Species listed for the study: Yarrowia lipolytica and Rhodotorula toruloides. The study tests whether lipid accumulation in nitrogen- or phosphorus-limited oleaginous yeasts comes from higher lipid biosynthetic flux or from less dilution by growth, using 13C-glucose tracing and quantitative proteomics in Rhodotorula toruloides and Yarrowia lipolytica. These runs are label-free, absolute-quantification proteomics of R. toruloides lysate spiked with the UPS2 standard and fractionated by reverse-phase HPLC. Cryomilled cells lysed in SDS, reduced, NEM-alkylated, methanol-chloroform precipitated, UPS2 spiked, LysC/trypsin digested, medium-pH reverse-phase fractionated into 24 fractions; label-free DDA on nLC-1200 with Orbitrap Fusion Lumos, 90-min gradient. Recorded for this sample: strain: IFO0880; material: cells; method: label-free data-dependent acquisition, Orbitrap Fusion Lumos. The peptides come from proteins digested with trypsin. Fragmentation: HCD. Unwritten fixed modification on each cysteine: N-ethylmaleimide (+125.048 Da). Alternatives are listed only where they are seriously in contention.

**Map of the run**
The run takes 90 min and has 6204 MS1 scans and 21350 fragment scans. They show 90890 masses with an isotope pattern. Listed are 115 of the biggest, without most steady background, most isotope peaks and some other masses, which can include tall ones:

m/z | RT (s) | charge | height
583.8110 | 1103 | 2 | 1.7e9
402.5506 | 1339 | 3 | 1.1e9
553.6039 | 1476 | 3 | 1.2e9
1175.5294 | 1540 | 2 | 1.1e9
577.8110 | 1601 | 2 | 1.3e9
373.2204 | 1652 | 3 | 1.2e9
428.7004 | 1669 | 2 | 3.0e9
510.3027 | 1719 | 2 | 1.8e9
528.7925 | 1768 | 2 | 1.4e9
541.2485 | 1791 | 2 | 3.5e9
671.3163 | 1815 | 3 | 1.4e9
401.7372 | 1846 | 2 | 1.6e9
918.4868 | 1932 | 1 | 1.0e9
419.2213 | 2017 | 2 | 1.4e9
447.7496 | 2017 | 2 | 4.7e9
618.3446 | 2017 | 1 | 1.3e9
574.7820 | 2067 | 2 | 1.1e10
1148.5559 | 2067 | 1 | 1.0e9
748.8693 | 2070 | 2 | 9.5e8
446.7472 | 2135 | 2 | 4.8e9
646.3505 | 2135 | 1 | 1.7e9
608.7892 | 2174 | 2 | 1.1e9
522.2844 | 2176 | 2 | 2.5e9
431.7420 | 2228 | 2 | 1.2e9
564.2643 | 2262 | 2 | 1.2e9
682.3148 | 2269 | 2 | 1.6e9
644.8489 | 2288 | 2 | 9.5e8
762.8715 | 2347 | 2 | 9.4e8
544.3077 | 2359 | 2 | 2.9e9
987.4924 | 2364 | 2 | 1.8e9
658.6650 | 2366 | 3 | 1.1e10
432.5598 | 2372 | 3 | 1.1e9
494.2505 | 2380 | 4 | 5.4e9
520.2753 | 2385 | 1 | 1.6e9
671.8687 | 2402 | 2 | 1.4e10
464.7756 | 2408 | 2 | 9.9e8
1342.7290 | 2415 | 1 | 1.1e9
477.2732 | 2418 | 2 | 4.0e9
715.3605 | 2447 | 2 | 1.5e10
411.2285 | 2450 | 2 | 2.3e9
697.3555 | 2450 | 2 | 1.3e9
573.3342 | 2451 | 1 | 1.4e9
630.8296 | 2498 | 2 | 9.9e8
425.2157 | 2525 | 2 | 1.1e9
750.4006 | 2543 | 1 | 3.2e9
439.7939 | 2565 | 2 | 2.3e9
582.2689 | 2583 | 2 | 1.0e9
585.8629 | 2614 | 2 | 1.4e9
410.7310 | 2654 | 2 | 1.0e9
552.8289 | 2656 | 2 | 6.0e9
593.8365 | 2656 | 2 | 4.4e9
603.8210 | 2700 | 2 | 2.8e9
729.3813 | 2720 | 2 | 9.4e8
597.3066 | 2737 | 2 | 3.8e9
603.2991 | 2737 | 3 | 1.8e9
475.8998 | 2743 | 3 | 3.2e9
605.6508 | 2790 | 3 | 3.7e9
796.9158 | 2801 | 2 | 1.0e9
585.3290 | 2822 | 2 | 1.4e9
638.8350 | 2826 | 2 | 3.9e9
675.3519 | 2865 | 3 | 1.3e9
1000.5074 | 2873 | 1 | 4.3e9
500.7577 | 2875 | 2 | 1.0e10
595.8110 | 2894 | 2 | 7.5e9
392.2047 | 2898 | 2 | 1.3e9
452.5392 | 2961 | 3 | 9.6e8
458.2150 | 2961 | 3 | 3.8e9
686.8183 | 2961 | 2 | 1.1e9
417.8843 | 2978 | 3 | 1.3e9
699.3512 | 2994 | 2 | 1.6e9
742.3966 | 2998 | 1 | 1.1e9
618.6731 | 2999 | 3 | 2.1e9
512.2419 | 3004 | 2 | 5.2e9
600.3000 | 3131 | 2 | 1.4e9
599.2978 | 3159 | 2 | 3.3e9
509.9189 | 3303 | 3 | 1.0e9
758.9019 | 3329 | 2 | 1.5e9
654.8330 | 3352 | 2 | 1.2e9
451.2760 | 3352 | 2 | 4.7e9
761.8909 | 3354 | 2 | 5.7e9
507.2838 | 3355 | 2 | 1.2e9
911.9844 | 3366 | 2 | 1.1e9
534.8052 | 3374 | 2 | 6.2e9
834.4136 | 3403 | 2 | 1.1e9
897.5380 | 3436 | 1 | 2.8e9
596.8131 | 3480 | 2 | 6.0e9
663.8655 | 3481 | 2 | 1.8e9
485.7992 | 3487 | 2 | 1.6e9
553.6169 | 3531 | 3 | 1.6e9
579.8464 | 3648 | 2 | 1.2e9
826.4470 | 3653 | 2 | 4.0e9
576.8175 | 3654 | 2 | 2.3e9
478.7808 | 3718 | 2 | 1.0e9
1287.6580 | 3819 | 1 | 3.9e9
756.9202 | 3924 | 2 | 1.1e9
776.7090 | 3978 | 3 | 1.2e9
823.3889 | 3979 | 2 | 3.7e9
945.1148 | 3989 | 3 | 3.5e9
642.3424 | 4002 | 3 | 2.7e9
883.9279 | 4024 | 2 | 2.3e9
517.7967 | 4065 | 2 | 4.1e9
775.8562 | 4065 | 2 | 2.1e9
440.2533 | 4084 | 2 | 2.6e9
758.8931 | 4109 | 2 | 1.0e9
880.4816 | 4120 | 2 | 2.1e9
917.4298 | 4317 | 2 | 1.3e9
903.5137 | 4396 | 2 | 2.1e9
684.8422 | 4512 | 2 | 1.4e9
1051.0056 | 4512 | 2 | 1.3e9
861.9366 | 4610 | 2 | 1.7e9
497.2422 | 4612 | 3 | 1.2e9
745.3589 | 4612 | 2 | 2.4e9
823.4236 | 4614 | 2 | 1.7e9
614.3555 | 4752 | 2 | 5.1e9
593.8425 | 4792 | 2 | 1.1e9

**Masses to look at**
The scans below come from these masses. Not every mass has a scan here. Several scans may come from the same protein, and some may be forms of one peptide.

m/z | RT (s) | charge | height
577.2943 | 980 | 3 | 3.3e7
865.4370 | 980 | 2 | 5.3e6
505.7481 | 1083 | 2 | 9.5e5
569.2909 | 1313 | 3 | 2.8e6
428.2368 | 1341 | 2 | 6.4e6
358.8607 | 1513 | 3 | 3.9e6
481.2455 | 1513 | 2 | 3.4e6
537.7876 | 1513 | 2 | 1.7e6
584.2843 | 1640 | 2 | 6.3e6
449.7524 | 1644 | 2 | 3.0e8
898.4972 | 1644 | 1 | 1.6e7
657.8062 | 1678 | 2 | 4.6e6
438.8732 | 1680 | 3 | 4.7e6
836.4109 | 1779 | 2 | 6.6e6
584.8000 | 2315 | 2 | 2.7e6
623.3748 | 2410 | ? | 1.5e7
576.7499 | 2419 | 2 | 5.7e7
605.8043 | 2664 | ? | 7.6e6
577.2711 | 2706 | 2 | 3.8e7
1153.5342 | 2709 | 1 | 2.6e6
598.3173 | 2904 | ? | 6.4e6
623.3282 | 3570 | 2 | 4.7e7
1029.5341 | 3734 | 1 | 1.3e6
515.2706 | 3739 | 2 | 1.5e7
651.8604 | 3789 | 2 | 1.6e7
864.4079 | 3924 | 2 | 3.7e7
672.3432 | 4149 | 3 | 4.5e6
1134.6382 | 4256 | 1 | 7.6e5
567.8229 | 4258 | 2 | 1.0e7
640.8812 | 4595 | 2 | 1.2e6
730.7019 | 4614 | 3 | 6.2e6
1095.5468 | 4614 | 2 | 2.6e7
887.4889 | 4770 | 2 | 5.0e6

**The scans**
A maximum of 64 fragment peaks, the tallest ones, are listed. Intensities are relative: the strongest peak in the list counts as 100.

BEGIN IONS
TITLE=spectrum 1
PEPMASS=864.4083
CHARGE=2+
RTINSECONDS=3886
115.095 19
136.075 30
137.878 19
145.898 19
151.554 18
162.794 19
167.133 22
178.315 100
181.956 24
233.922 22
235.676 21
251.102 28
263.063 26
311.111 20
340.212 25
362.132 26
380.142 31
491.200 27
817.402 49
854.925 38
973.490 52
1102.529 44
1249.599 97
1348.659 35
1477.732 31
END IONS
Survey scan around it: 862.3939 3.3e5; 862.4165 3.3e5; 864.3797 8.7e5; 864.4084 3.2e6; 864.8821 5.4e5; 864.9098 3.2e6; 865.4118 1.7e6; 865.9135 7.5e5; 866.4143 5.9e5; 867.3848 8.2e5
Explained peaks: 1249.60 -> y11, 973.49 -> y9, 817.40 -> y7, 1102.53 -> y10, 1348.66 -> y12, 1477.73 -> y13, 380.14 -> b3, 136.08 -> imm Y, 251.10 -> b2, 491.20 -> y4, 362.13 -> b3-H2O
Peptide: YSEVFEGVNIVNDDK
Chance of being right: 99%
Alternative assignments: -

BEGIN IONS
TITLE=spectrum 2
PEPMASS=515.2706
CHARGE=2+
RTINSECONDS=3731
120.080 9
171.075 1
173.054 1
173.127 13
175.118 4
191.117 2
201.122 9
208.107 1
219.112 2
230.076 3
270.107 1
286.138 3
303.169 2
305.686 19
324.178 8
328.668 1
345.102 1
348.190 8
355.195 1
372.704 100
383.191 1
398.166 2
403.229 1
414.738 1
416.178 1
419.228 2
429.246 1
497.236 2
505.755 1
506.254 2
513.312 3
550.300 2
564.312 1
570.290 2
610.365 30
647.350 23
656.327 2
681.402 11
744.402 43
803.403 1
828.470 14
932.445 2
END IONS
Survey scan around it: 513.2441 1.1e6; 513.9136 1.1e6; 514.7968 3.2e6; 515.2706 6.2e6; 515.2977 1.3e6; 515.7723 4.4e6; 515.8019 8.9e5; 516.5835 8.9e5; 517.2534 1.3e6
Explained peaks: 372.70 -> y6^2, 744.40 -> y6, 647.35 -> y5, 120.08 -> imm F, 324.18 -> y5^2, 175.12 -> y1, 286.14 -> b3, 550.30 -> y4, 570.29 -> int PPFLD, 429.25 -> y7^2, 403.23 -> y3, 383.19 -> b4, 355.20 -> a4, 173.05 -> b2
Peptide: GDIPPFLDR
Chance of being right: 99%
Alternative assignments: -

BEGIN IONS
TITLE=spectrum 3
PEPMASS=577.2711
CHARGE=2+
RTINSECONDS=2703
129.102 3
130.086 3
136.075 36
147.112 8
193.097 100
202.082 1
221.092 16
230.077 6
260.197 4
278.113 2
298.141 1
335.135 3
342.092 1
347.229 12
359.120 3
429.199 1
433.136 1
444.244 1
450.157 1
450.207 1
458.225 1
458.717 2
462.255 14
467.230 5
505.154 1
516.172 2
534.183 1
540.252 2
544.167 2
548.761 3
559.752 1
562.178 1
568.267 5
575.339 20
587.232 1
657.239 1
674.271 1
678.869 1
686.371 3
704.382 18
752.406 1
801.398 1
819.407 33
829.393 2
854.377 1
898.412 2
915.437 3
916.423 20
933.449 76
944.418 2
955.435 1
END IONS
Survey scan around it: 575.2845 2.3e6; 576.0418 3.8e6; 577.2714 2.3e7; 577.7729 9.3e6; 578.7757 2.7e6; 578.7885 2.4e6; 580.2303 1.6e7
Explained peaks: 193.10 -> a2, 933.45 -> y8, 136.08 -> imm Y, 819.41 -> y7, 916.42 -> y8-NH3, 575.34 -> y5, 704.38 -> y6, 221.09 -> b2, 462.26 -> y4, 347.23 -> y3, 147.11 -> y1, 230.08 -> int ND, 568.27 -> p-H2O^2, 467.23 -> y8^2, 260.20 -> y2, 686.37 -> y6-H2O, 335.14 -> b3, 359.12 -> int NDE, 129.10 -> y1-H2O, 130.09 -> y1-NH3, 548.76 -> y9^2, 915.44 -> y8-H2O, 540.25 -> y9-NH3^2, 458.72 -> y8-NH3^2, 278.11 -> int YN, 450.16 -> b4, 801.40 -> y7-H2O, 562.18 -> b5-NH3, 202.08 -> int ND-CO, 433.14 -> b4-NH3, 444.24 -> y4-H2O, 674.27 -> b6-H2O, 458.23 -> y8-H2O^2
Peptide: GYNDELDSLK
Chance of being right: 99%
Alternative assignments: -

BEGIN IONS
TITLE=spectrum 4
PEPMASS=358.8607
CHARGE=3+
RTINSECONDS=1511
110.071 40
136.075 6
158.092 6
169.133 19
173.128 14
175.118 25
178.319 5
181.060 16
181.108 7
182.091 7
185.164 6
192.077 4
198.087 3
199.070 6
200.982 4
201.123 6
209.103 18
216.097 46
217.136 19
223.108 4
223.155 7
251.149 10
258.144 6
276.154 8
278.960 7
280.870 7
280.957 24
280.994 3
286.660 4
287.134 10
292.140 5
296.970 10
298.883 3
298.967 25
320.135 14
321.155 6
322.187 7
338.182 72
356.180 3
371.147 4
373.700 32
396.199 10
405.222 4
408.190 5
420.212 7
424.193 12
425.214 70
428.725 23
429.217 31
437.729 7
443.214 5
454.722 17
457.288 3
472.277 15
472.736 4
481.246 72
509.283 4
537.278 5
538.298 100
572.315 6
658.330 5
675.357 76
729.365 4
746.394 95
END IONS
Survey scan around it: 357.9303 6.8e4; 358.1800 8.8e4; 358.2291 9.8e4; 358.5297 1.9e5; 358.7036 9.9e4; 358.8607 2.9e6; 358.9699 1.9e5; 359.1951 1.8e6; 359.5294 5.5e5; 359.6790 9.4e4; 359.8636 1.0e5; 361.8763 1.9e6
Explained peaks: 538.30 -> y4, 746.39 -> y6, 675.36 -> y5, 338.18 -> y2, 481.25 -> y8^2, 425.21 -> y3, 216.10 -> int SQ, 110.07 -> imm H, 373.70 -> y6^2, 429.22 -> y7-NH3^2, 175.12 -> y1, 428.73 -> y7-H2O^2, 209.10 -> int AH, 173.13 -> a2, 424.19 -> int SQAH, 287.13 -> int SQA, 251.15 -> int HL, 322.19 -> int AHL, 181.11 -> int AH-CO, 223.16 -> int HL-CO, 437.73 -> y7^2, 136.08 -> imm Y, 321.16 -> y2-NH3, 201.12 -> b2, 158.09 -> y1-NH3, 537.28 -> b5, 408.19 -> y3-NH3, 658.33 -> y5-NH3, 472.74 -> y8-NH3^2, 509.28 -> a5, 729.37 -> y6-NH3, 198.09 -> int SQ-H2O
Peptide: LSQAHLSYR
Chance of being right: 99%
Alternative assignments: -

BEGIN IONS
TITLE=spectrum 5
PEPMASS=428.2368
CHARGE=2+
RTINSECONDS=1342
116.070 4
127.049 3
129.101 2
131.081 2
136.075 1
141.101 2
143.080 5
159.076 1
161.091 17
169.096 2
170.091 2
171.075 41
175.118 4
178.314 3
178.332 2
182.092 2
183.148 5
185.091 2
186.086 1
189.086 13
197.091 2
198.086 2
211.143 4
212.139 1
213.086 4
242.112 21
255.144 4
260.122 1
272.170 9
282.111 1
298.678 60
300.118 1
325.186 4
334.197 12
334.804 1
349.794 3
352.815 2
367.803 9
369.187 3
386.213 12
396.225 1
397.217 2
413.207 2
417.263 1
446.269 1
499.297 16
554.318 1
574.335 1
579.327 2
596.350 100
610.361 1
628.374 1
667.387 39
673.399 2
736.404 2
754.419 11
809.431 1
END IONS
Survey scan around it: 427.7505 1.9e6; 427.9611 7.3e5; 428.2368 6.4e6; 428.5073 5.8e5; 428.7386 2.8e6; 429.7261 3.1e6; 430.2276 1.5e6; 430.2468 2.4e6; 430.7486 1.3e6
Explained peaks: 596.35 -> y5, 298.68 -> y5^2, 171.08 -> b2-H2O, 667.39 -> y6, 242.11 -> b3-H2O, 161.09 -> a2, 499.30 -> y4, 189.09 -> b2, 386.21 -> y3, 334.20 -> y6^2, 754.42 -> y7, 272.17 -> y2, 183.15 -> int PL-CO, 175.12 -> y1, 211.14 -> int PL, 325.19 -> int PLN, 255.14 -> y2-NH3, 369.19 -> y3-NH3, 141.10 -> int AP-CO, 579.33 -> y5-NH3, 169.10 -> int AP, 131.08 -> int SA-CO, 736.40 -> y7-H2O, 159.08 -> int SA, 396.23 -> int APLN, 260.12 -> b3
Peptide: TSAPLNPR
Chance of being right: 99%
Alternative assignments: -

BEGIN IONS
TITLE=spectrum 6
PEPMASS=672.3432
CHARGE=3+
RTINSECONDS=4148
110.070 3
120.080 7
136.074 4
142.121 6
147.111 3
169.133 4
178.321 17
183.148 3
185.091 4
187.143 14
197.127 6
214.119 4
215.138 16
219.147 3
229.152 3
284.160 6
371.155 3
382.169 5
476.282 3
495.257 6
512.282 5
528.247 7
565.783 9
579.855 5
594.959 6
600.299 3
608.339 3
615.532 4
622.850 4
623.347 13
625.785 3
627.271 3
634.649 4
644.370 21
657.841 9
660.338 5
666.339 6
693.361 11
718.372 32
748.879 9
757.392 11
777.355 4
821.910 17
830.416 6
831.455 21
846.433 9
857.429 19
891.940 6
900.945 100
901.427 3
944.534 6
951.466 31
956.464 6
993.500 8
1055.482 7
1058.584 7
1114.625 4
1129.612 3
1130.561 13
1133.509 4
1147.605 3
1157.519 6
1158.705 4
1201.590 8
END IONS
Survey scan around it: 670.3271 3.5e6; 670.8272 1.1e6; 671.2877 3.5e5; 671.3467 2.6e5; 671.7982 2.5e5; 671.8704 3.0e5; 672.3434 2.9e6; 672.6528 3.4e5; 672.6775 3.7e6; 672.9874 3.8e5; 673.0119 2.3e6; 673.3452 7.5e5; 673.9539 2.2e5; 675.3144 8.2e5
Explained peaks: 900.95 -> y17^2, 951.47 -> y18^2, 644.37 -> y6, 857.43 -> y16^2, 821.91 -> y15^2, 215.14 -> b2, 187.14 -> a2, 1130.56 -> y10, 693.36 -> y13^2, 757.39 -> y14^2, 657.84 -> y12^2, 846.43 -> y8, 748.88 -> y14-NH3^2, 565.78 -> y10^2, 1201.59 -> y11, 993.50 -> y9, 120.08 -> imm F, 284.16 -> b3-H2O, 891.94 -> y17-H2O^2, 197.13 -> b2-H2O, 666.34 -> p-H2O^3, 634.65 -> y18^3, 110.07 -> imm H, 476.28 -> y4, 371.16 -> int SDPA
Peptide: LTSAEQALAHFSDPASLTR
Chance of being right: 99%
Alternative assignments: -

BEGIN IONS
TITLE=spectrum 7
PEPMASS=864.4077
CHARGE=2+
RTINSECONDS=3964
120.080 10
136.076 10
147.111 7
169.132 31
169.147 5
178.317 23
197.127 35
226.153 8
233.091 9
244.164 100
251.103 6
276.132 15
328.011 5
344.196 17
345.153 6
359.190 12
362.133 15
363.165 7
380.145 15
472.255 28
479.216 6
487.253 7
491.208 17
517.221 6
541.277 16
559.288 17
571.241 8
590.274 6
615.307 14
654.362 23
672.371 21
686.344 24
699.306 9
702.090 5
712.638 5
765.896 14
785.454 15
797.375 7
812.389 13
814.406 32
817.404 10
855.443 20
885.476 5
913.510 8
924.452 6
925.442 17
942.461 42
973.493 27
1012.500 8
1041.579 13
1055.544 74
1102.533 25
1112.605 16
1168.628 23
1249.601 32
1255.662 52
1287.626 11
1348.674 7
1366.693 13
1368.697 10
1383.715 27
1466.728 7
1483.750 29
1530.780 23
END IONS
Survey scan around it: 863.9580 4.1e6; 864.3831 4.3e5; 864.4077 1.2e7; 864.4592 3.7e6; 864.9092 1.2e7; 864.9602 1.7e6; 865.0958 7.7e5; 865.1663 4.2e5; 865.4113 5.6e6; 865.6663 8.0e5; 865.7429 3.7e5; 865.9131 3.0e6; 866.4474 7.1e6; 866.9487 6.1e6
The same precursor as scan 1. Recurring here: that scan's b2, b3, y4, y7, y9, y10, y11 and y12.
Explained peaks: 1249.60 -> y11, 973.49 -> y9, 1102.53 -> y10, 686.34 -> y6-NH3, 491.21 -> y4, 380.15 -> b3, 362.13 -> b3-H2O, 136.08 -> imm Y, 817.40 -> y7, 120.08 -> imm F, 233.09 -> b2-H2O, 1348.67 -> y12, 147.11 -> y1, 487.25 -> y9^2, 251.10 -> b2, 479.22 -> b4, 590.27 -> y5
Peptide: YSEVFEGVNIVNDDK
Chance of being right: 99%
Alternative assignments: -

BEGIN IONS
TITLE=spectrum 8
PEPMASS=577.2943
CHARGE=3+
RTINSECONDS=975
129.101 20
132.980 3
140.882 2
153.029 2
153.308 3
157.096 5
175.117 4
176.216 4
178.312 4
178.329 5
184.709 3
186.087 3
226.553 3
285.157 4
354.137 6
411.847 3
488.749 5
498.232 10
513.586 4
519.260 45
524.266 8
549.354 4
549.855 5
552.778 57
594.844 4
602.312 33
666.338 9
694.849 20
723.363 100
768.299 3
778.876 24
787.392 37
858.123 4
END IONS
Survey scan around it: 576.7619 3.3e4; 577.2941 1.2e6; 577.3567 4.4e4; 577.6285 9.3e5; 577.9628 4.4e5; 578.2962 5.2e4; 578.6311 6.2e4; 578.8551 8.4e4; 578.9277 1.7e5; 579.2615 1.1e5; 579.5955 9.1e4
Explained peaks: 723.36 -> y16^2, 552.78 -> y12^2, 787.39 -> y17^2, 602.31 -> y13^2, 778.88 -> y17-NH3^2, 129.10 -> a2, 694.85 -> y15^2, 666.34 -> y14^2, 524.27 -> y11^2, 488.75 -> y10^2, 157.10 -> b2, 175.12 -> y1, 285.16 -> b3, 186.09 -> int QG
Peptide: GVQGGQVGAGSATANSGRR
Chance of being right: 99%
Alternative assignments: -

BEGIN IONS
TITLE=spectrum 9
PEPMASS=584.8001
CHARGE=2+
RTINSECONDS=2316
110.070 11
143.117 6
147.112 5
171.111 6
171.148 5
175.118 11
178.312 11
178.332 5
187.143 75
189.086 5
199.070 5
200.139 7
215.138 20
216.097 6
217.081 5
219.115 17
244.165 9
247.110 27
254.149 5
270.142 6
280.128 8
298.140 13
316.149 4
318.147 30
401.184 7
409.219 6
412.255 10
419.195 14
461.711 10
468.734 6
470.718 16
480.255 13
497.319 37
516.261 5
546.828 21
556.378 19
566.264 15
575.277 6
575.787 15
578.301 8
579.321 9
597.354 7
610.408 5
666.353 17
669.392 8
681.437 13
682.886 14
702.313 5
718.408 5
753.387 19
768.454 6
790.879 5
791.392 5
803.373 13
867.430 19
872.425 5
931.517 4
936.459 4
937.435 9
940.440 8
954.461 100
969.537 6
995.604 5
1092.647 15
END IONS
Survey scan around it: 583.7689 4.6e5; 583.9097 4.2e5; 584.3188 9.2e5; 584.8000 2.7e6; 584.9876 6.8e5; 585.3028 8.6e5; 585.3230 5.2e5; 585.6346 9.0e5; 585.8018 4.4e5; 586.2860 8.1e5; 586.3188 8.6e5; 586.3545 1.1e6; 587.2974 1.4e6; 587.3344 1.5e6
Explained peaks: no ion series assigned
Peptide: unidentified

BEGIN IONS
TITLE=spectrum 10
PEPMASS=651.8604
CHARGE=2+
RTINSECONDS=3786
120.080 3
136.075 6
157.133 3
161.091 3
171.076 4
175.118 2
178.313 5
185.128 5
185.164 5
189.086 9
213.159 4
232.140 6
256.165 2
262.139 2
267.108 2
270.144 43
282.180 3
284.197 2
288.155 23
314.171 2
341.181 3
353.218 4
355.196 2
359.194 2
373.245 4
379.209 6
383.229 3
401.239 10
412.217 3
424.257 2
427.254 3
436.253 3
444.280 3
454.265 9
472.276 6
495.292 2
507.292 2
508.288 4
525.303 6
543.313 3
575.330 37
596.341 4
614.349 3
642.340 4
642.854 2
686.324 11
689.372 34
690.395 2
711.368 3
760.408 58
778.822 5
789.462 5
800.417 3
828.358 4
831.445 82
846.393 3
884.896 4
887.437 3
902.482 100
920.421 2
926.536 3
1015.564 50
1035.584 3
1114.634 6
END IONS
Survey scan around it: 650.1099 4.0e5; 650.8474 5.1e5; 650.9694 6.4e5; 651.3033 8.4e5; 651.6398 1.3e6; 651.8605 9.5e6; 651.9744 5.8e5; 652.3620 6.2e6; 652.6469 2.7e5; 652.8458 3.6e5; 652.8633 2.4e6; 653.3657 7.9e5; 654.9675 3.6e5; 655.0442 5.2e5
Explained peaks: 902.48 -> y9, 831.45 -> y8, 760.41 -> y7, 1015.56 -> y10, 270.14 -> b3-H2O, 575.33 -> y5, 689.37 -> y6, 288.16 -> b3, 401.24 -> b4, 454.27 -> b5-H2O, 189.09 -> b2, 472.28 -> b5, 379.21 -> y3, 232.14 -> y2, 525.30 -> b6-H2O, 1114.63 -> y11, 185.13 -> int LA, 185.16 -> int VL-CO, 508.29 -> y10^2, 171.08 -> b2-H2O, 373.25 -> a4, 596.34 -> b7-H2O, 213.16 -> int VL, 543.31 -> b6, 120.08 -> imm F, 614.35 -> b7, 383.23 -> b4-H2O, 711.37 -> b8-NH3, 157.13 -> int LA-CO, 444.28 -> a5, 161.09 -> a2, 175.12 -> y1, 642.85 -> p-H2O^2, 284.20 -> int VLA, 256.17 -> int LAA
Peptide: TSVLAAANPVFGR
Chance of being right: 99%
Alternative assignments: -

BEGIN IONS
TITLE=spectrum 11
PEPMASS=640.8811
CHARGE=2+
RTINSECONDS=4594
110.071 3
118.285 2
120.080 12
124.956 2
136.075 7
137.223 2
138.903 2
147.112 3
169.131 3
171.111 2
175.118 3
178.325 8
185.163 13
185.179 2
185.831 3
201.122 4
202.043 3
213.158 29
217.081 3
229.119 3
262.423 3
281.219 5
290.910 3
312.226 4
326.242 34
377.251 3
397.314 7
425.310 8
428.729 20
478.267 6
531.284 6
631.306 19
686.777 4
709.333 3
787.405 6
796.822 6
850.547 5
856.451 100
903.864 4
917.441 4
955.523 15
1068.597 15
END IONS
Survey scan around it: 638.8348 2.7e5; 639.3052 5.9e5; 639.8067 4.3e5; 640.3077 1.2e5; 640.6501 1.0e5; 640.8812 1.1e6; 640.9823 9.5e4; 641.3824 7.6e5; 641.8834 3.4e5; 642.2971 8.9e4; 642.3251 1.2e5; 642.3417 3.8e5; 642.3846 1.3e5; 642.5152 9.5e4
Explained peaks: 856.45 -> y8, 326.24 -> b3, 213.16 -> b2, 428.73 -> y8^2, 1068.60 -> y10, 955.52 -> y9, 185.16 -> a2, 425.31 -> b4, 397.31 -> a4, 531.28 -> y5, 478.27 -> y9^2, 201.12 -> int LD-CO, 229.12 -> int LD, 175.12 -> y1
Peptide: VLLVPLDVGAER
Chance of being right: 90%
Alternative assignments: -

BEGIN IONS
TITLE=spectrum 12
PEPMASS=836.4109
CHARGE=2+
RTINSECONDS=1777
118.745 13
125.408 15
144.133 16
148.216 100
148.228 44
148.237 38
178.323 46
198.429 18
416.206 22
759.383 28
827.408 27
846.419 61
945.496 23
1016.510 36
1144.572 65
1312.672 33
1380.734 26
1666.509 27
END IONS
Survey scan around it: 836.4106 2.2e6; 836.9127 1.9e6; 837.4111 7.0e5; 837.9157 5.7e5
Explained peaks: 1144.57 -> y12, 846.42 -> y8, 1016.51 -> y10, 1312.67 -> y14, 759.38 -> y7, 827.41 -> p-H2O^2, 945.50 -> y9
Peptide: QSSGPAGAAVSPDTTPTK
Chance of being right: 90%
Alternative assignments: -

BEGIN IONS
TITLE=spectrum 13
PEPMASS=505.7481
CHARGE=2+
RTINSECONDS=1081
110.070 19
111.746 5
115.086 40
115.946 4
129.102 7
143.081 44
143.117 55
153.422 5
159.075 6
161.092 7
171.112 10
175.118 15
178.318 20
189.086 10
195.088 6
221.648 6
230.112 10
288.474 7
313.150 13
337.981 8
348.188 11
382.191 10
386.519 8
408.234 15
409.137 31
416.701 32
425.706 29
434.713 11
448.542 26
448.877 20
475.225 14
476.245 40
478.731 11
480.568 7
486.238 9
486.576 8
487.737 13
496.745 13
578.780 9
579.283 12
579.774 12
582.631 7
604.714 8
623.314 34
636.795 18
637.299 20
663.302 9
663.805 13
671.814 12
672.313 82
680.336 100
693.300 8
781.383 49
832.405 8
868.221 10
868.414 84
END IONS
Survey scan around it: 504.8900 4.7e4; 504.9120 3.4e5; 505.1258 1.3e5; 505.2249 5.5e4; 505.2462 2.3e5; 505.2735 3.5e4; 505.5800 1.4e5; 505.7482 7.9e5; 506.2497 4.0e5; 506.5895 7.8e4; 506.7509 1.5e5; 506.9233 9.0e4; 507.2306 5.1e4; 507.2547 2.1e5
Explained peaks: no ion series assigned
Peptide: no peptide assigned

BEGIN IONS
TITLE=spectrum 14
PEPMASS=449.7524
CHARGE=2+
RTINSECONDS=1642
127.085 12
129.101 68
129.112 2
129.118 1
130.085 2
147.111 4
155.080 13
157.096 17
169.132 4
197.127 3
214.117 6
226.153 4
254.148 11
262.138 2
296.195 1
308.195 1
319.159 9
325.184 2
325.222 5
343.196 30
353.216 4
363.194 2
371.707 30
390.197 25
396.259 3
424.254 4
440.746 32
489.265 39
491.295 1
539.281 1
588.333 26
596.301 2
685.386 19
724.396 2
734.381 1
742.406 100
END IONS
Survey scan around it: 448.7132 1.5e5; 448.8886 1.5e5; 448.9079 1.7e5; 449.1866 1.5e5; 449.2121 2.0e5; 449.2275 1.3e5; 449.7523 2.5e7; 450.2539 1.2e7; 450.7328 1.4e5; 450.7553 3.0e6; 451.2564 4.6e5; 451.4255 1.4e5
Explained peaks: 742.41 -> y8, 129.10 -> a2, 489.27 -> y5, 440.75 -> p-H2O^2, 343.20 -> y7^2, 371.71 -> y8^2, 588.33 -> y6, 390.20 -> y4, 685.39 -> y7, 157.10 -> b2, 155.08 -> int GP, 127.09 -> int GP-CO, 254.15 -> int VGP, 319.16 -> y3, 214.12 -> b3, 353.22 -> int VGPV, 169.13 -> int PV-CO, 147.11 -> y1, 424.25 -> int PVVAG, 197.13 -> int PV, 363.19 -> y8-NH3^2, 262.14 -> y2, 724.40 -> y8-H2O, 130.09 -> y1-NH3, 539.28 -> int PVVAGD, 734.38 -> b9-H2O, 491.30 -> b6-H2O, 296.20 -> int PVV
Peptide: GVGPVVAGDK
Chance of being right: 99%
Alternative assignments: -

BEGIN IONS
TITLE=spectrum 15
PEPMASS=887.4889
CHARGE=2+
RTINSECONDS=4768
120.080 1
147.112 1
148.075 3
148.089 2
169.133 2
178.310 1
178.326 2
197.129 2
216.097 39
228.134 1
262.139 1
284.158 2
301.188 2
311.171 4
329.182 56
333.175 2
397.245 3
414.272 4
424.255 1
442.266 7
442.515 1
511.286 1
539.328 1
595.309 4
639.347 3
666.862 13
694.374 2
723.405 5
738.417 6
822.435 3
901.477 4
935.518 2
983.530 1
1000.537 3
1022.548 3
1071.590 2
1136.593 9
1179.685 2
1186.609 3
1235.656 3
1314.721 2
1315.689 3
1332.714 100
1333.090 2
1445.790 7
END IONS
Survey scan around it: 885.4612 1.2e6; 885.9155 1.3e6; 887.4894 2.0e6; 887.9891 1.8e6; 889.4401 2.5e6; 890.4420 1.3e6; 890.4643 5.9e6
Explained peaks: 1332.71 -> y12, 329.18 -> b3, 216.10 -> b2, 666.86 -> y12^2, 1136.59 -> y10, 442.27 -> b4, 1445.79 -> y13, 723.41 -> y13^2, 595.31 -> y5, 414.27 -> a4, 311.17 -> b3-H2O, 822.44 -> y7, 639.35 -> int PVNSLQ, 1235.66 -> y11, 1022.55 -> y9, 1315.69 -> y12-NH3, 301.19 -> a3, 333.18 -> y3, 169.13 -> int PV-CO, 935.52 -> y8, 694.37 -> y6, 197.13 -> int PV, 1179.69 -> b11, 511.29 -> int PVNSL, 147.11 -> y1, 424.26 -> b4-H2O, 228.13 -> int NL, 262.14 -> y2
Peptide: TNLLPVNSLQVYVADK
Chance of being right: 99%
Alternative assignments: -

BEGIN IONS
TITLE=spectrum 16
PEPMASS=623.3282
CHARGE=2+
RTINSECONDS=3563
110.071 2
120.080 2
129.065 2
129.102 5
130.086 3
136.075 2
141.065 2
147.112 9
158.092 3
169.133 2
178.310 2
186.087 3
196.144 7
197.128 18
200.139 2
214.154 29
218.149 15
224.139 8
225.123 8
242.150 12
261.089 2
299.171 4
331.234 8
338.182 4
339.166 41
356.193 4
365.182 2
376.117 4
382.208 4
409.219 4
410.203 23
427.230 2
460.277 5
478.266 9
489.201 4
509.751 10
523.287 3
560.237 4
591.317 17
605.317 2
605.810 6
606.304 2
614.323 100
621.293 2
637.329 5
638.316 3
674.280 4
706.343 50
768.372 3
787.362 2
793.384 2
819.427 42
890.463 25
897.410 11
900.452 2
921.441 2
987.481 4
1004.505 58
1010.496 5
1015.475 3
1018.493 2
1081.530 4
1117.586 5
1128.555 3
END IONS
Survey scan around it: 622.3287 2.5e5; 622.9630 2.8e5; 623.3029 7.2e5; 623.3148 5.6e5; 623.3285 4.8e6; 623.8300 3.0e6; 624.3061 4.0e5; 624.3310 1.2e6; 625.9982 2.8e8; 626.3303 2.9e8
Explained peaks: 614.32 -> p-H2O^2, 1004.51 -> y9, 706.34 -> y6, 819.43 -> y7, 339.17 -> b3-NH3, 214.15 -> a2, 890.46 -> y8, 410.20 -> b4-NH3, 591.32 -> y5, 218.15 -> y2, 242.15 -> b2, 897.41 -> b8-H2O, 147.11 -> y1, 224.14 -> b2-H2O, 331.23 -> y3, 225.12 -> b2-NH3, 1117.59 -> y10, 460.28 -> y4, 637.33 -> b6-H2O, 129.10 -> y1-H2O, 1010.50 -> b9-H2O, 489.20 -> int LDME, 987.48 -> y9-NH3, 1081.53 -> b10-H2O, 338.18 -> b3-H2O, 409.22 -> b4-H2O, 376.12 -> int DME, 299.17 -> int LNA, 356.19 -> b3, 523.29 -> b5-NH3, 158.09 -> int NA-CO, 130.09 -> y1-NH3, 768.37 -> b7-H2O, 186.09 -> int NA, 638.32 -> b6-NH3, 427.23 -> b4, 200.14 -> y2-H2O, 261.09 -> int ME
Peptide: QLNALDMEIAK
Chance of being right: 99%
Alternative assignments: -

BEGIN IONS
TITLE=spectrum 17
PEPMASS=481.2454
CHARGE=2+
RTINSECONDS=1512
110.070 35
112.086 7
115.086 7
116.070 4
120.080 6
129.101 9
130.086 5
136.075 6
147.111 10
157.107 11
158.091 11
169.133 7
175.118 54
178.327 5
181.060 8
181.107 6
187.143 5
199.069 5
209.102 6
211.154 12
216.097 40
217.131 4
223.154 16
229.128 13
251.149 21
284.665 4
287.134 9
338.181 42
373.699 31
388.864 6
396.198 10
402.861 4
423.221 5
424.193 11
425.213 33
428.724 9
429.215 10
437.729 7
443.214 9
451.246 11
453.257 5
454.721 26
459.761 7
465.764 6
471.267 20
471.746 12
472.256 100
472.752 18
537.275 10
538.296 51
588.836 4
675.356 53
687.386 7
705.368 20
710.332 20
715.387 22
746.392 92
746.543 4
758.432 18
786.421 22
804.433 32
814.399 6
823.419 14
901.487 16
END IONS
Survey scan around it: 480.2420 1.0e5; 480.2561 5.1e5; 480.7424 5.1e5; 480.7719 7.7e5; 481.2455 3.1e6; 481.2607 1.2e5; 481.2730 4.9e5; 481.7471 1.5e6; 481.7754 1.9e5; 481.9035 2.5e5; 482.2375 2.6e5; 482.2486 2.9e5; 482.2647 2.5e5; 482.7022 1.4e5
Against scan 4, this peptide measures about 113.08 Da lighter. The two peak together, so the shorter may have broken off the longer in the ion source. The peaks in common include scan 4's y1, y2, y3, y4, y5, y6, y6^2 and y7^2. Shifted by that mass: scan 4's b5 to 424.19 (b4 here).
Explained peaks: 746.39 -> y6, 175.12 -> y1, 675.36 -> y5, 538.30 -> y4, 338.18 -> y2, 216.10 -> b2, 110.07 -> imm H, 425.21 -> y3, 373.70 -> y6^2, 251.15 -> int HL, 223.15 -> int HL-CO, 424.19 -> b4, 158.09 -> y1-NH3, 157.11 -> y1-H2O, 429.22 -> y7-NH3^2, 396.20 -> a4, 537.28 -> b5, 428.72 -> y7-H2O^2, 287.13 -> b3, 437.73 -> y7^2, 112.09 -> imm R-NH3, 136.08 -> imm Y, 181.11 -> int AH-CO, 209.10 -> int AH, 199.07 -> b2-NH3
Peptide: SQAHLSYR
Chance of being right: 99%
Alternative assignments: -

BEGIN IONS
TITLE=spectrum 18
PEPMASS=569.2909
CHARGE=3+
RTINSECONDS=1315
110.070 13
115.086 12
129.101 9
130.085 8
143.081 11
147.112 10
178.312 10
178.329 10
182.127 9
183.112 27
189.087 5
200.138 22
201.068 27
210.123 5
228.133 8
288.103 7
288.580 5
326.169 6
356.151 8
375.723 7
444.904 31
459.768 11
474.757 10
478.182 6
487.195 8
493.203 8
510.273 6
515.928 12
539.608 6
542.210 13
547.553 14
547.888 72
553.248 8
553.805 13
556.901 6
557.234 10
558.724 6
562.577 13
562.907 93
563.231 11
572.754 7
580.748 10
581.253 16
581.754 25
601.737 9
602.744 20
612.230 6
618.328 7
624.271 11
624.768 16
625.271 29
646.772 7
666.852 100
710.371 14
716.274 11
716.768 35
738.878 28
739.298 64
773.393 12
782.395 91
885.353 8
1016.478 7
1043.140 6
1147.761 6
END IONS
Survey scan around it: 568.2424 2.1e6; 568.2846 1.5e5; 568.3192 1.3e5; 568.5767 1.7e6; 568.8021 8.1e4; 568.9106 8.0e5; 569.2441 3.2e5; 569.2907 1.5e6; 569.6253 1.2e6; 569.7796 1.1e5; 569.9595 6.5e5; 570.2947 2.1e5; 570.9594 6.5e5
Explained peaks: 666.85 -> y13^2, 782.40 -> y16^2, 738.88 -> y15^2, 710.37 -> y14^2, 553.81 -> y11^2, 115.09 -> a2, 773.39 -> y16-H2O^2, 459.77 -> y9^2, 143.08 -> b2, 375.72 -> y7^2, 618.33 -> y12^2
Peptide: AASGSPETSPAPPGPARR
Chance of being right: 90%
Alternative assignments: -

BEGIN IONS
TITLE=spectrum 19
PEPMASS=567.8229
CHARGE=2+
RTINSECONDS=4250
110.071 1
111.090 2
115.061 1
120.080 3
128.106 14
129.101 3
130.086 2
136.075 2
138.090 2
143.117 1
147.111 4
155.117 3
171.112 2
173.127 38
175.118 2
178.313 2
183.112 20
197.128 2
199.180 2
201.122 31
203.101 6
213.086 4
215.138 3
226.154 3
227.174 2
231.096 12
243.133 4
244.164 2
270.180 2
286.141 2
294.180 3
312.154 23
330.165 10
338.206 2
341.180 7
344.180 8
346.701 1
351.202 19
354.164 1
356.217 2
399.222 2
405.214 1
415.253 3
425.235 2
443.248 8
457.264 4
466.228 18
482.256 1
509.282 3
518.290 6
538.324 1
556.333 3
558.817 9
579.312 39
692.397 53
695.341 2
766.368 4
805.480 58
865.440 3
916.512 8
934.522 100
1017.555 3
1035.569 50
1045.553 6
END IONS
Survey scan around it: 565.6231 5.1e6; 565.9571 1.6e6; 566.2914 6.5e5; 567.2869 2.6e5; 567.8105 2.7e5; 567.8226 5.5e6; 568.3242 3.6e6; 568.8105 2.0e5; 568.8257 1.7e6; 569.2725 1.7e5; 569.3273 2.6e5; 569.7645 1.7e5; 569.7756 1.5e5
Explained peaks: 934.52 -> y8, 805.48 -> y7, 692.40 -> y6, 1035.57 -> y9, 579.31 -> y5, 173.13 -> a2, 201.12 -> b2, 312.15 -> b3-H2O, 183.11 -> b2-H2O, 351.20 -> y3, 466.23 -> y4, 231.10 -> int TE, 330.17 -> b3, 558.82 -> p-H2O^2, 443.25 -> b4, 344.18 -> int TEL, 916.51 -> y8-H2O, 203.10 -> int TE-CO, 518.29 -> y9^2, 243.13 -> int EL, 457.26 -> int TELI, 147.11 -> y1, 213.09 -> int TE-H2O, 415.25 -> a4, 1017.56 -> y9-H2O, 129.10 -> y1-H2O, 120.08 -> imm F, 509.28 -> y9-H2O^2, 556.33 -> b5, 215.14 -> int EL-CO, 294.18 -> y2, 199.18 -> int LI-CO, 338.21 -> int ELI-H2O, 425.24 -> b4-H2O, 356.22 -> int ELI, 227.17 -> int LI, 286.14 -> int LDG, 130.09 -> y1-NH3, 399.22 -> int ILDG, 538.32 -> b5-H2O, 346.70 -> y6^2
Peptide: VTELILDGFK
Chance of being right: 99%
Alternative assignments: -

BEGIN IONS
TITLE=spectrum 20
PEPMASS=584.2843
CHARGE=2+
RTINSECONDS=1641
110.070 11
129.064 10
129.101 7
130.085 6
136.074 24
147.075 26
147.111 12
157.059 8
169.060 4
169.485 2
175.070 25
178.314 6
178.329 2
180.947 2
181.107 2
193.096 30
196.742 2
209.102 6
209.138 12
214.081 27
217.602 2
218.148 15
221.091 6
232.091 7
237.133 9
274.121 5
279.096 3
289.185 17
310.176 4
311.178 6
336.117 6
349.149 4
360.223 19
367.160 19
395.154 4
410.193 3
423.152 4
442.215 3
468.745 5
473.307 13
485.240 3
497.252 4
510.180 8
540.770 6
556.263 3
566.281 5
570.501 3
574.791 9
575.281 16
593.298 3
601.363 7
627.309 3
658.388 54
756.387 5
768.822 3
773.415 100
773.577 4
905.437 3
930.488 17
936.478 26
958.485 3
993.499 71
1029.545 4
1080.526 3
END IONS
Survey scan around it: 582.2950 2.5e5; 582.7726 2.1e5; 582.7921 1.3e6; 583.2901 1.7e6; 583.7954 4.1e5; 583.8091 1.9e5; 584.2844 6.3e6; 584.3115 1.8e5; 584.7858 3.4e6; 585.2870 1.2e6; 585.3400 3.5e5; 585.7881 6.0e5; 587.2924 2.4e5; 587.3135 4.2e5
Explained peaks: 773.42 -> y8, 993.50 -> y10, 658.39 -> y7, 193.10 -> int GY-CO, 214.08 -> b3-H2O, 147.08 -> a2, 936.48 -> y9, 175.07 -> b2, 136.07 -> imm Y, 367.16 -> a4, 360.22 -> y4, 289.19 -> y3, 575.28 -> p-H2O^2, 218.15 -> y2, 473.31 -> y5, 147.11 -> y1, 510.18 -> b5, 157.06 -> b2-H2O, 232.09 -> b3, 129.10 -> y1-H2O, 601.36 -> y6, 130.09 -> y1-NH3, 540.77 -> y11^2, 336.12 -> int GYD, 221.09 -> int GY, 468.75 -> y9^2, 756.39 -> y8-NH3, 395.15 -> b4, 497.25 -> y10^2, 423.15 -> int SGYD, 279.10 -> int YD, 1080.53 -> y11
Peptide: SSGYDGQLAAAK
Chance of being right: 99%
Alternative assignments: -

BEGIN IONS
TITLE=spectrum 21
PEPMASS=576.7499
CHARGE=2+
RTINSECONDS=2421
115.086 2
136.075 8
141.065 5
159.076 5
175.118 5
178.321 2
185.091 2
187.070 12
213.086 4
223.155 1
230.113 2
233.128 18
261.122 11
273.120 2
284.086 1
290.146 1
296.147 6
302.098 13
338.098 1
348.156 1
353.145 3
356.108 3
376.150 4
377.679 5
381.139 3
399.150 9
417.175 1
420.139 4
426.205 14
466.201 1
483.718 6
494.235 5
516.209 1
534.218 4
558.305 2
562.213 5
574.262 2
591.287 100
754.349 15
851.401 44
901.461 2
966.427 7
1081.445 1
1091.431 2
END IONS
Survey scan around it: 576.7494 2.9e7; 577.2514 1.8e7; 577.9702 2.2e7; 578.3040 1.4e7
Explained peaks: 591.29 -> y5, 851.40 -> y7, 233.13 -> int PY-CO, 754.35 -> y6, 426.21 -> y7^2, 302.10 -> b3, 187.07 -> b2, 261.12 -> int PY, 399.15 -> b4, 136.08 -> imm Y, 966.43 -> y8, 483.72 -> y8^2, 296.15 -> y5^2, 562.21 -> b5, 175.12 -> y1, 494.24 -> y4, 159.08 -> a2, 377.68 -> y6^2, 213.09 -> int DP, 534.22 -> a5, 376.15 -> int DPY, 381.14 -> b4-H2O, 185.09 -> int DP-CO, 574.26 -> y5-NH3, 273.12 -> y2-NH3, 290.15 -> y2, 284.09 -> b3-H2O, 417.18 -> int PGFD, 1081.45 -> y9
Peptide: ADDPYPGFDR
Chance of being right: 99%
Alternative assignments: -

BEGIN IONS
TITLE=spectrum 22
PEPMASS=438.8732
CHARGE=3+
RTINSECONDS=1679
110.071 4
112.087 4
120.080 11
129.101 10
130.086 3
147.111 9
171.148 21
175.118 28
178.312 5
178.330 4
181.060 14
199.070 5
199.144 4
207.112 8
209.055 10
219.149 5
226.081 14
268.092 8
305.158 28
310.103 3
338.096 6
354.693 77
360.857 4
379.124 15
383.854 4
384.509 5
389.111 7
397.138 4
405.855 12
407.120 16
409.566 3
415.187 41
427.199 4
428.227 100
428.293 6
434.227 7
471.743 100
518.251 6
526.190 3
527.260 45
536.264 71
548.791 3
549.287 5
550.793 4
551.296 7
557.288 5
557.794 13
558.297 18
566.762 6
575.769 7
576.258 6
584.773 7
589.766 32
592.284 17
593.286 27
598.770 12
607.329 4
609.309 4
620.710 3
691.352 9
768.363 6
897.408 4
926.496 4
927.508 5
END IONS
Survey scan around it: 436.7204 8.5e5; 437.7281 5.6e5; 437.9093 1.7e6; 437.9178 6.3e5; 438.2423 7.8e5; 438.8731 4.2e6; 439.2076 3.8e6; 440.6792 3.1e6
Explained peaks: 428.23 -> y6^2, 471.74 -> y7^2, 354.69 -> y5^2, 536.26 -> y8^2, 527.26 -> y8-H2O^2, 305.16 -> y4^2, 175.12 -> y1, 593.29 -> y9^2, 592.28 -> y4-NH3, 226.08 -> b2-H2O, 120.08 -> imm F, 691.35 -> y5-NH3, 584.77 -> y9-NH3^2, 112.09 -> imm R-NH3, 609.31 -> y4
Peptide: ENESFVYRDR
Chance of being right: 99%
Alternative assignments: -

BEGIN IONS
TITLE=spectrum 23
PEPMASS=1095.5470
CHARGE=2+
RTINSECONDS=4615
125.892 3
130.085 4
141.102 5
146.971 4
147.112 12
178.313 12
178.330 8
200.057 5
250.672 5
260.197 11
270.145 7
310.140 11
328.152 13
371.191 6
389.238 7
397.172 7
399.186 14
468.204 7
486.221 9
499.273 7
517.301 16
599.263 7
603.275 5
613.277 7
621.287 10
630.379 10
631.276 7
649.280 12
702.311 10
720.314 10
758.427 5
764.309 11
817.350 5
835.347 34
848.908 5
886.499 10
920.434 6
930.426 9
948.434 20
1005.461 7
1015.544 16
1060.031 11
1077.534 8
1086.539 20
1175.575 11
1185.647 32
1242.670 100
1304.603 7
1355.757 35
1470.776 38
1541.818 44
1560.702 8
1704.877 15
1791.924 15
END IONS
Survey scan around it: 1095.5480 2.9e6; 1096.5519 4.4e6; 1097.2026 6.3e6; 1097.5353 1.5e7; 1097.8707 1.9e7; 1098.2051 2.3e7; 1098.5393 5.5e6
Explained peaks: 1242.67 -> y11, 1541.82 -> y14, 1470.78 -> y13, 1355.76 -> y12, 835.35 -> b8, 1185.65 -> y10, 1086.54 -> p-H2O^2, 948.43 -> b9, 1015.54 -> y8, 517.30 -> y4, 1791.92 -> y16, 1704.88 -> y15, 399.19 -> b4, 328.15 -> int PTE, 649.28 -> b6, 147.11 -> y1, 1175.58 -> b12, 1060.03 -> y19^2, 260.20 -> y2, 310.14 -> int PTE-H2O, 621.29 -> a6, 886.50 -> y7, 630.38 -> y5, 702.31 -> b7-H2O, 720.31 -> b7, 486.22 -> b5, 930.43 -> b9-H2O, 1560.70 -> b15, 631.28 -> b6-H2O, 389.24 -> y3, 468.20 -> b5-H2O, 270.15 -> b3, 1005.46 -> b10, 1304.60 -> b13, 920.43 -> a9, 371.19 -> a4, 141.10 -> a2, 758.43 -> y6, 817.35 -> b8-H2O, 130.09 -> y1-NH3
Peptide: APTESYADIGGLEQQIQEIK
Chance of being right: 99%
Alternative assignments: -

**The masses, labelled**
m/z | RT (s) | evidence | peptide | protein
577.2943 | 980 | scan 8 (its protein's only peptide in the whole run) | GVQGGQVGAGSATANSGRR | BY PROTMAP: gi|342321675|gb|EGU13607.1| Proteophosphoglycan ppg4 [Rhodotorula glutinis ATCC 204091] (A0A0K3CGN1) (rests on one peptide)
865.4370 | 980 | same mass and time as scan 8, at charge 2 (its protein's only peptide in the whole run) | GVQGGQVGAGSATANSGRR | BY PROTMAP: gi|342321675|gb|EGU13607.1| Proteophosphoglycan ppg4 [Rhodotorula glutinis ATCC 204091] (A0A0K3CGN1) (rests on one peptide)
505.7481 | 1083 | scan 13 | no label | -
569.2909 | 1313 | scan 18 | AASGSPETSPAPPGPARR | BY PROTMAP: gi|342319566|gb|EGU11513.1| Proteophosphoglycan ppg4 [Rhodotorula glutinis ATCC 204091] (A0A0K3CBW3)
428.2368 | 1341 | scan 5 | TSAPLNPR | Uncharacterized protein (A0A511K722)
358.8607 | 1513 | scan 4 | LSQAHLSYR | Proteophosphoglycan 5 (A0A0K3CDU3)
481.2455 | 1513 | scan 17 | SQAHLSYR | Proteophosphoglycan 5 (A0A0K3CDU3)
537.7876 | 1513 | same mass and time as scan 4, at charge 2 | LSQAHLSYR | Proteophosphoglycan 5 (A0A0K3CDU3)
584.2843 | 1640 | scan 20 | SSGYDGQLAAAK | Structural maintenance of chromosomes protein (A0A511K862)
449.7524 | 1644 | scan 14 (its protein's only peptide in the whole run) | GVGPVVAGDK | Putative mitochondrion protein (A0A2T0A778) (rests on one peptide)
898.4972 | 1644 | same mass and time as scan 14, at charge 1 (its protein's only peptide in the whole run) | GVGPVVAGDK | Putative mitochondrion protein (A0A2T0A778) (rests on one peptide)
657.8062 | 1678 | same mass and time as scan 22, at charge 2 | ENESFVYRDR | DNA replication licensing factor MCM5 (A0A2T0A1G8)
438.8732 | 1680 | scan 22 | ENESFVYRDR | DNA replication licensing factor MCM5 (A0A2T0A1G8)
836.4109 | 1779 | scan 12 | QSSGPAGAAVSPDTTPTK | BY PROTMAP: gi|342319566|gb|EGU11513.1| Proteophosphoglycan ppg4 [Rhodotorula glutinis ATCC 204091] (A0A0K3CBW3)
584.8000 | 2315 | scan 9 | no label | -
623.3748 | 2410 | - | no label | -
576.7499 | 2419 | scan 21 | ADDPYPGFDR | Structural maintenance of chromosomes protein (A0A511K862)
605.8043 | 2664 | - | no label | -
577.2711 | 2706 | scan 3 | GYNDELDSLK | Structural maintenance of chromosomes protein (A0A511K862)
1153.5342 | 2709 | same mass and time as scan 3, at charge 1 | GYNDELDSLK | Structural maintenance of chromosomes protein (A0A511K862)
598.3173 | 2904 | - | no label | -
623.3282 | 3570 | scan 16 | QLNALDMEIAK | Structural maintenance of chromosomes protein (A0A511K862)
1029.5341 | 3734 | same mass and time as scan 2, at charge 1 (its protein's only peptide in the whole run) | GDIPPFLDR | Glutathione synthetase (A0A2T0A1D6) (rests on one peptide)
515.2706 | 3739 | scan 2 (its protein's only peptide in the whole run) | GDIPPFLDR | Glutathione synthetase (A0A2T0A1D6) (rests on one peptide)
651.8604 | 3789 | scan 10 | TSVLAAANPVFGR | DNA replication licensing factor MCM5 (A0A2T0A1G8)
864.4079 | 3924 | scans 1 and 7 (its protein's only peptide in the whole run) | YSEVFEGVNIVNDDK | Casein kinase II subunit alpha (A0A511KLM5) (rests on one peptide)
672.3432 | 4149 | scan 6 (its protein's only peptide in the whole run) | LTSAEQALAHFSDPASLTR | FGENESH: predicted gene_2.43 protein (A0A0K3C828) (rests on one peptide)
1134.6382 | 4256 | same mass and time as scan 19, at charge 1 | VTELILDGFK | Structural maintenance of chromosomes protein (A0A511K862)
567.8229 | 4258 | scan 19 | VTELILDGFK | Structural maintenance of chromosomes protein (A0A511K862)
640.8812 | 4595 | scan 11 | VLLVPLDVGAER | Uncharacterized protein (A0A511K722)
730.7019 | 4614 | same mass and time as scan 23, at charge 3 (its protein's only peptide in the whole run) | APTESYADIGGLEQQIQEIK | 26S proteasome regulatory subunit 4 homolog (A0A2S9ZWU1) (rests on one peptide)
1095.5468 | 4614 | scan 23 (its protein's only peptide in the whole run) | APTESYADIGGLEQQIQEIK | 26S proteasome regulatory subunit 4 homolog (A0A2S9ZWU1) (rests on one peptide)
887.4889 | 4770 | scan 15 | TNLLPVNSLQVYVADK | Structural maintenance of chromosomes protein (A0A511K862)

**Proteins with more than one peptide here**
- Scans 3, 15, 16, 19, 20 and 21: 6 peptides of Structural maintenance of chromosomes protein (Rt10032_c01g0560, A0A511K862). These scans cover residues 109-118, 410-420, 503-514, 618-627, 683-698 and 985-994 of its 1311 residues.
- Scans 4 and 17: 2 peptides of Proteophosphoglycan 5 (FGENESH: predicted gene_5.494, A0A0K3CDU3). These scans cover residues 623-631 of its 704 residues.
- Scans 5 and 11: 2 peptides of Uncharacterized protein (Rt10032_c01g0155, A0A511K722). These scans cover residues 435-446 and 518-525 of its 564 residues.
- Scans 10 and 22: 2 peptides of DNA replication licensing factor MCM5 (AAT19DRAFT_9972, A0A2T0A1G8). These scans cover residues 52-61 and 489-501 of its 742 residues.
- Scans 12 and 18: 2 peptides of BY PROTMAP: gi|342319566|gb|EGU11513.1| Proteophosphoglycan ppg4 [Rhodotorula glutinis ATCC 204091] (FGENESH: predicted gene_6.22, A0A0K3CBW3). These scans cover residues 64-81 and 87-104 of its 632 residues.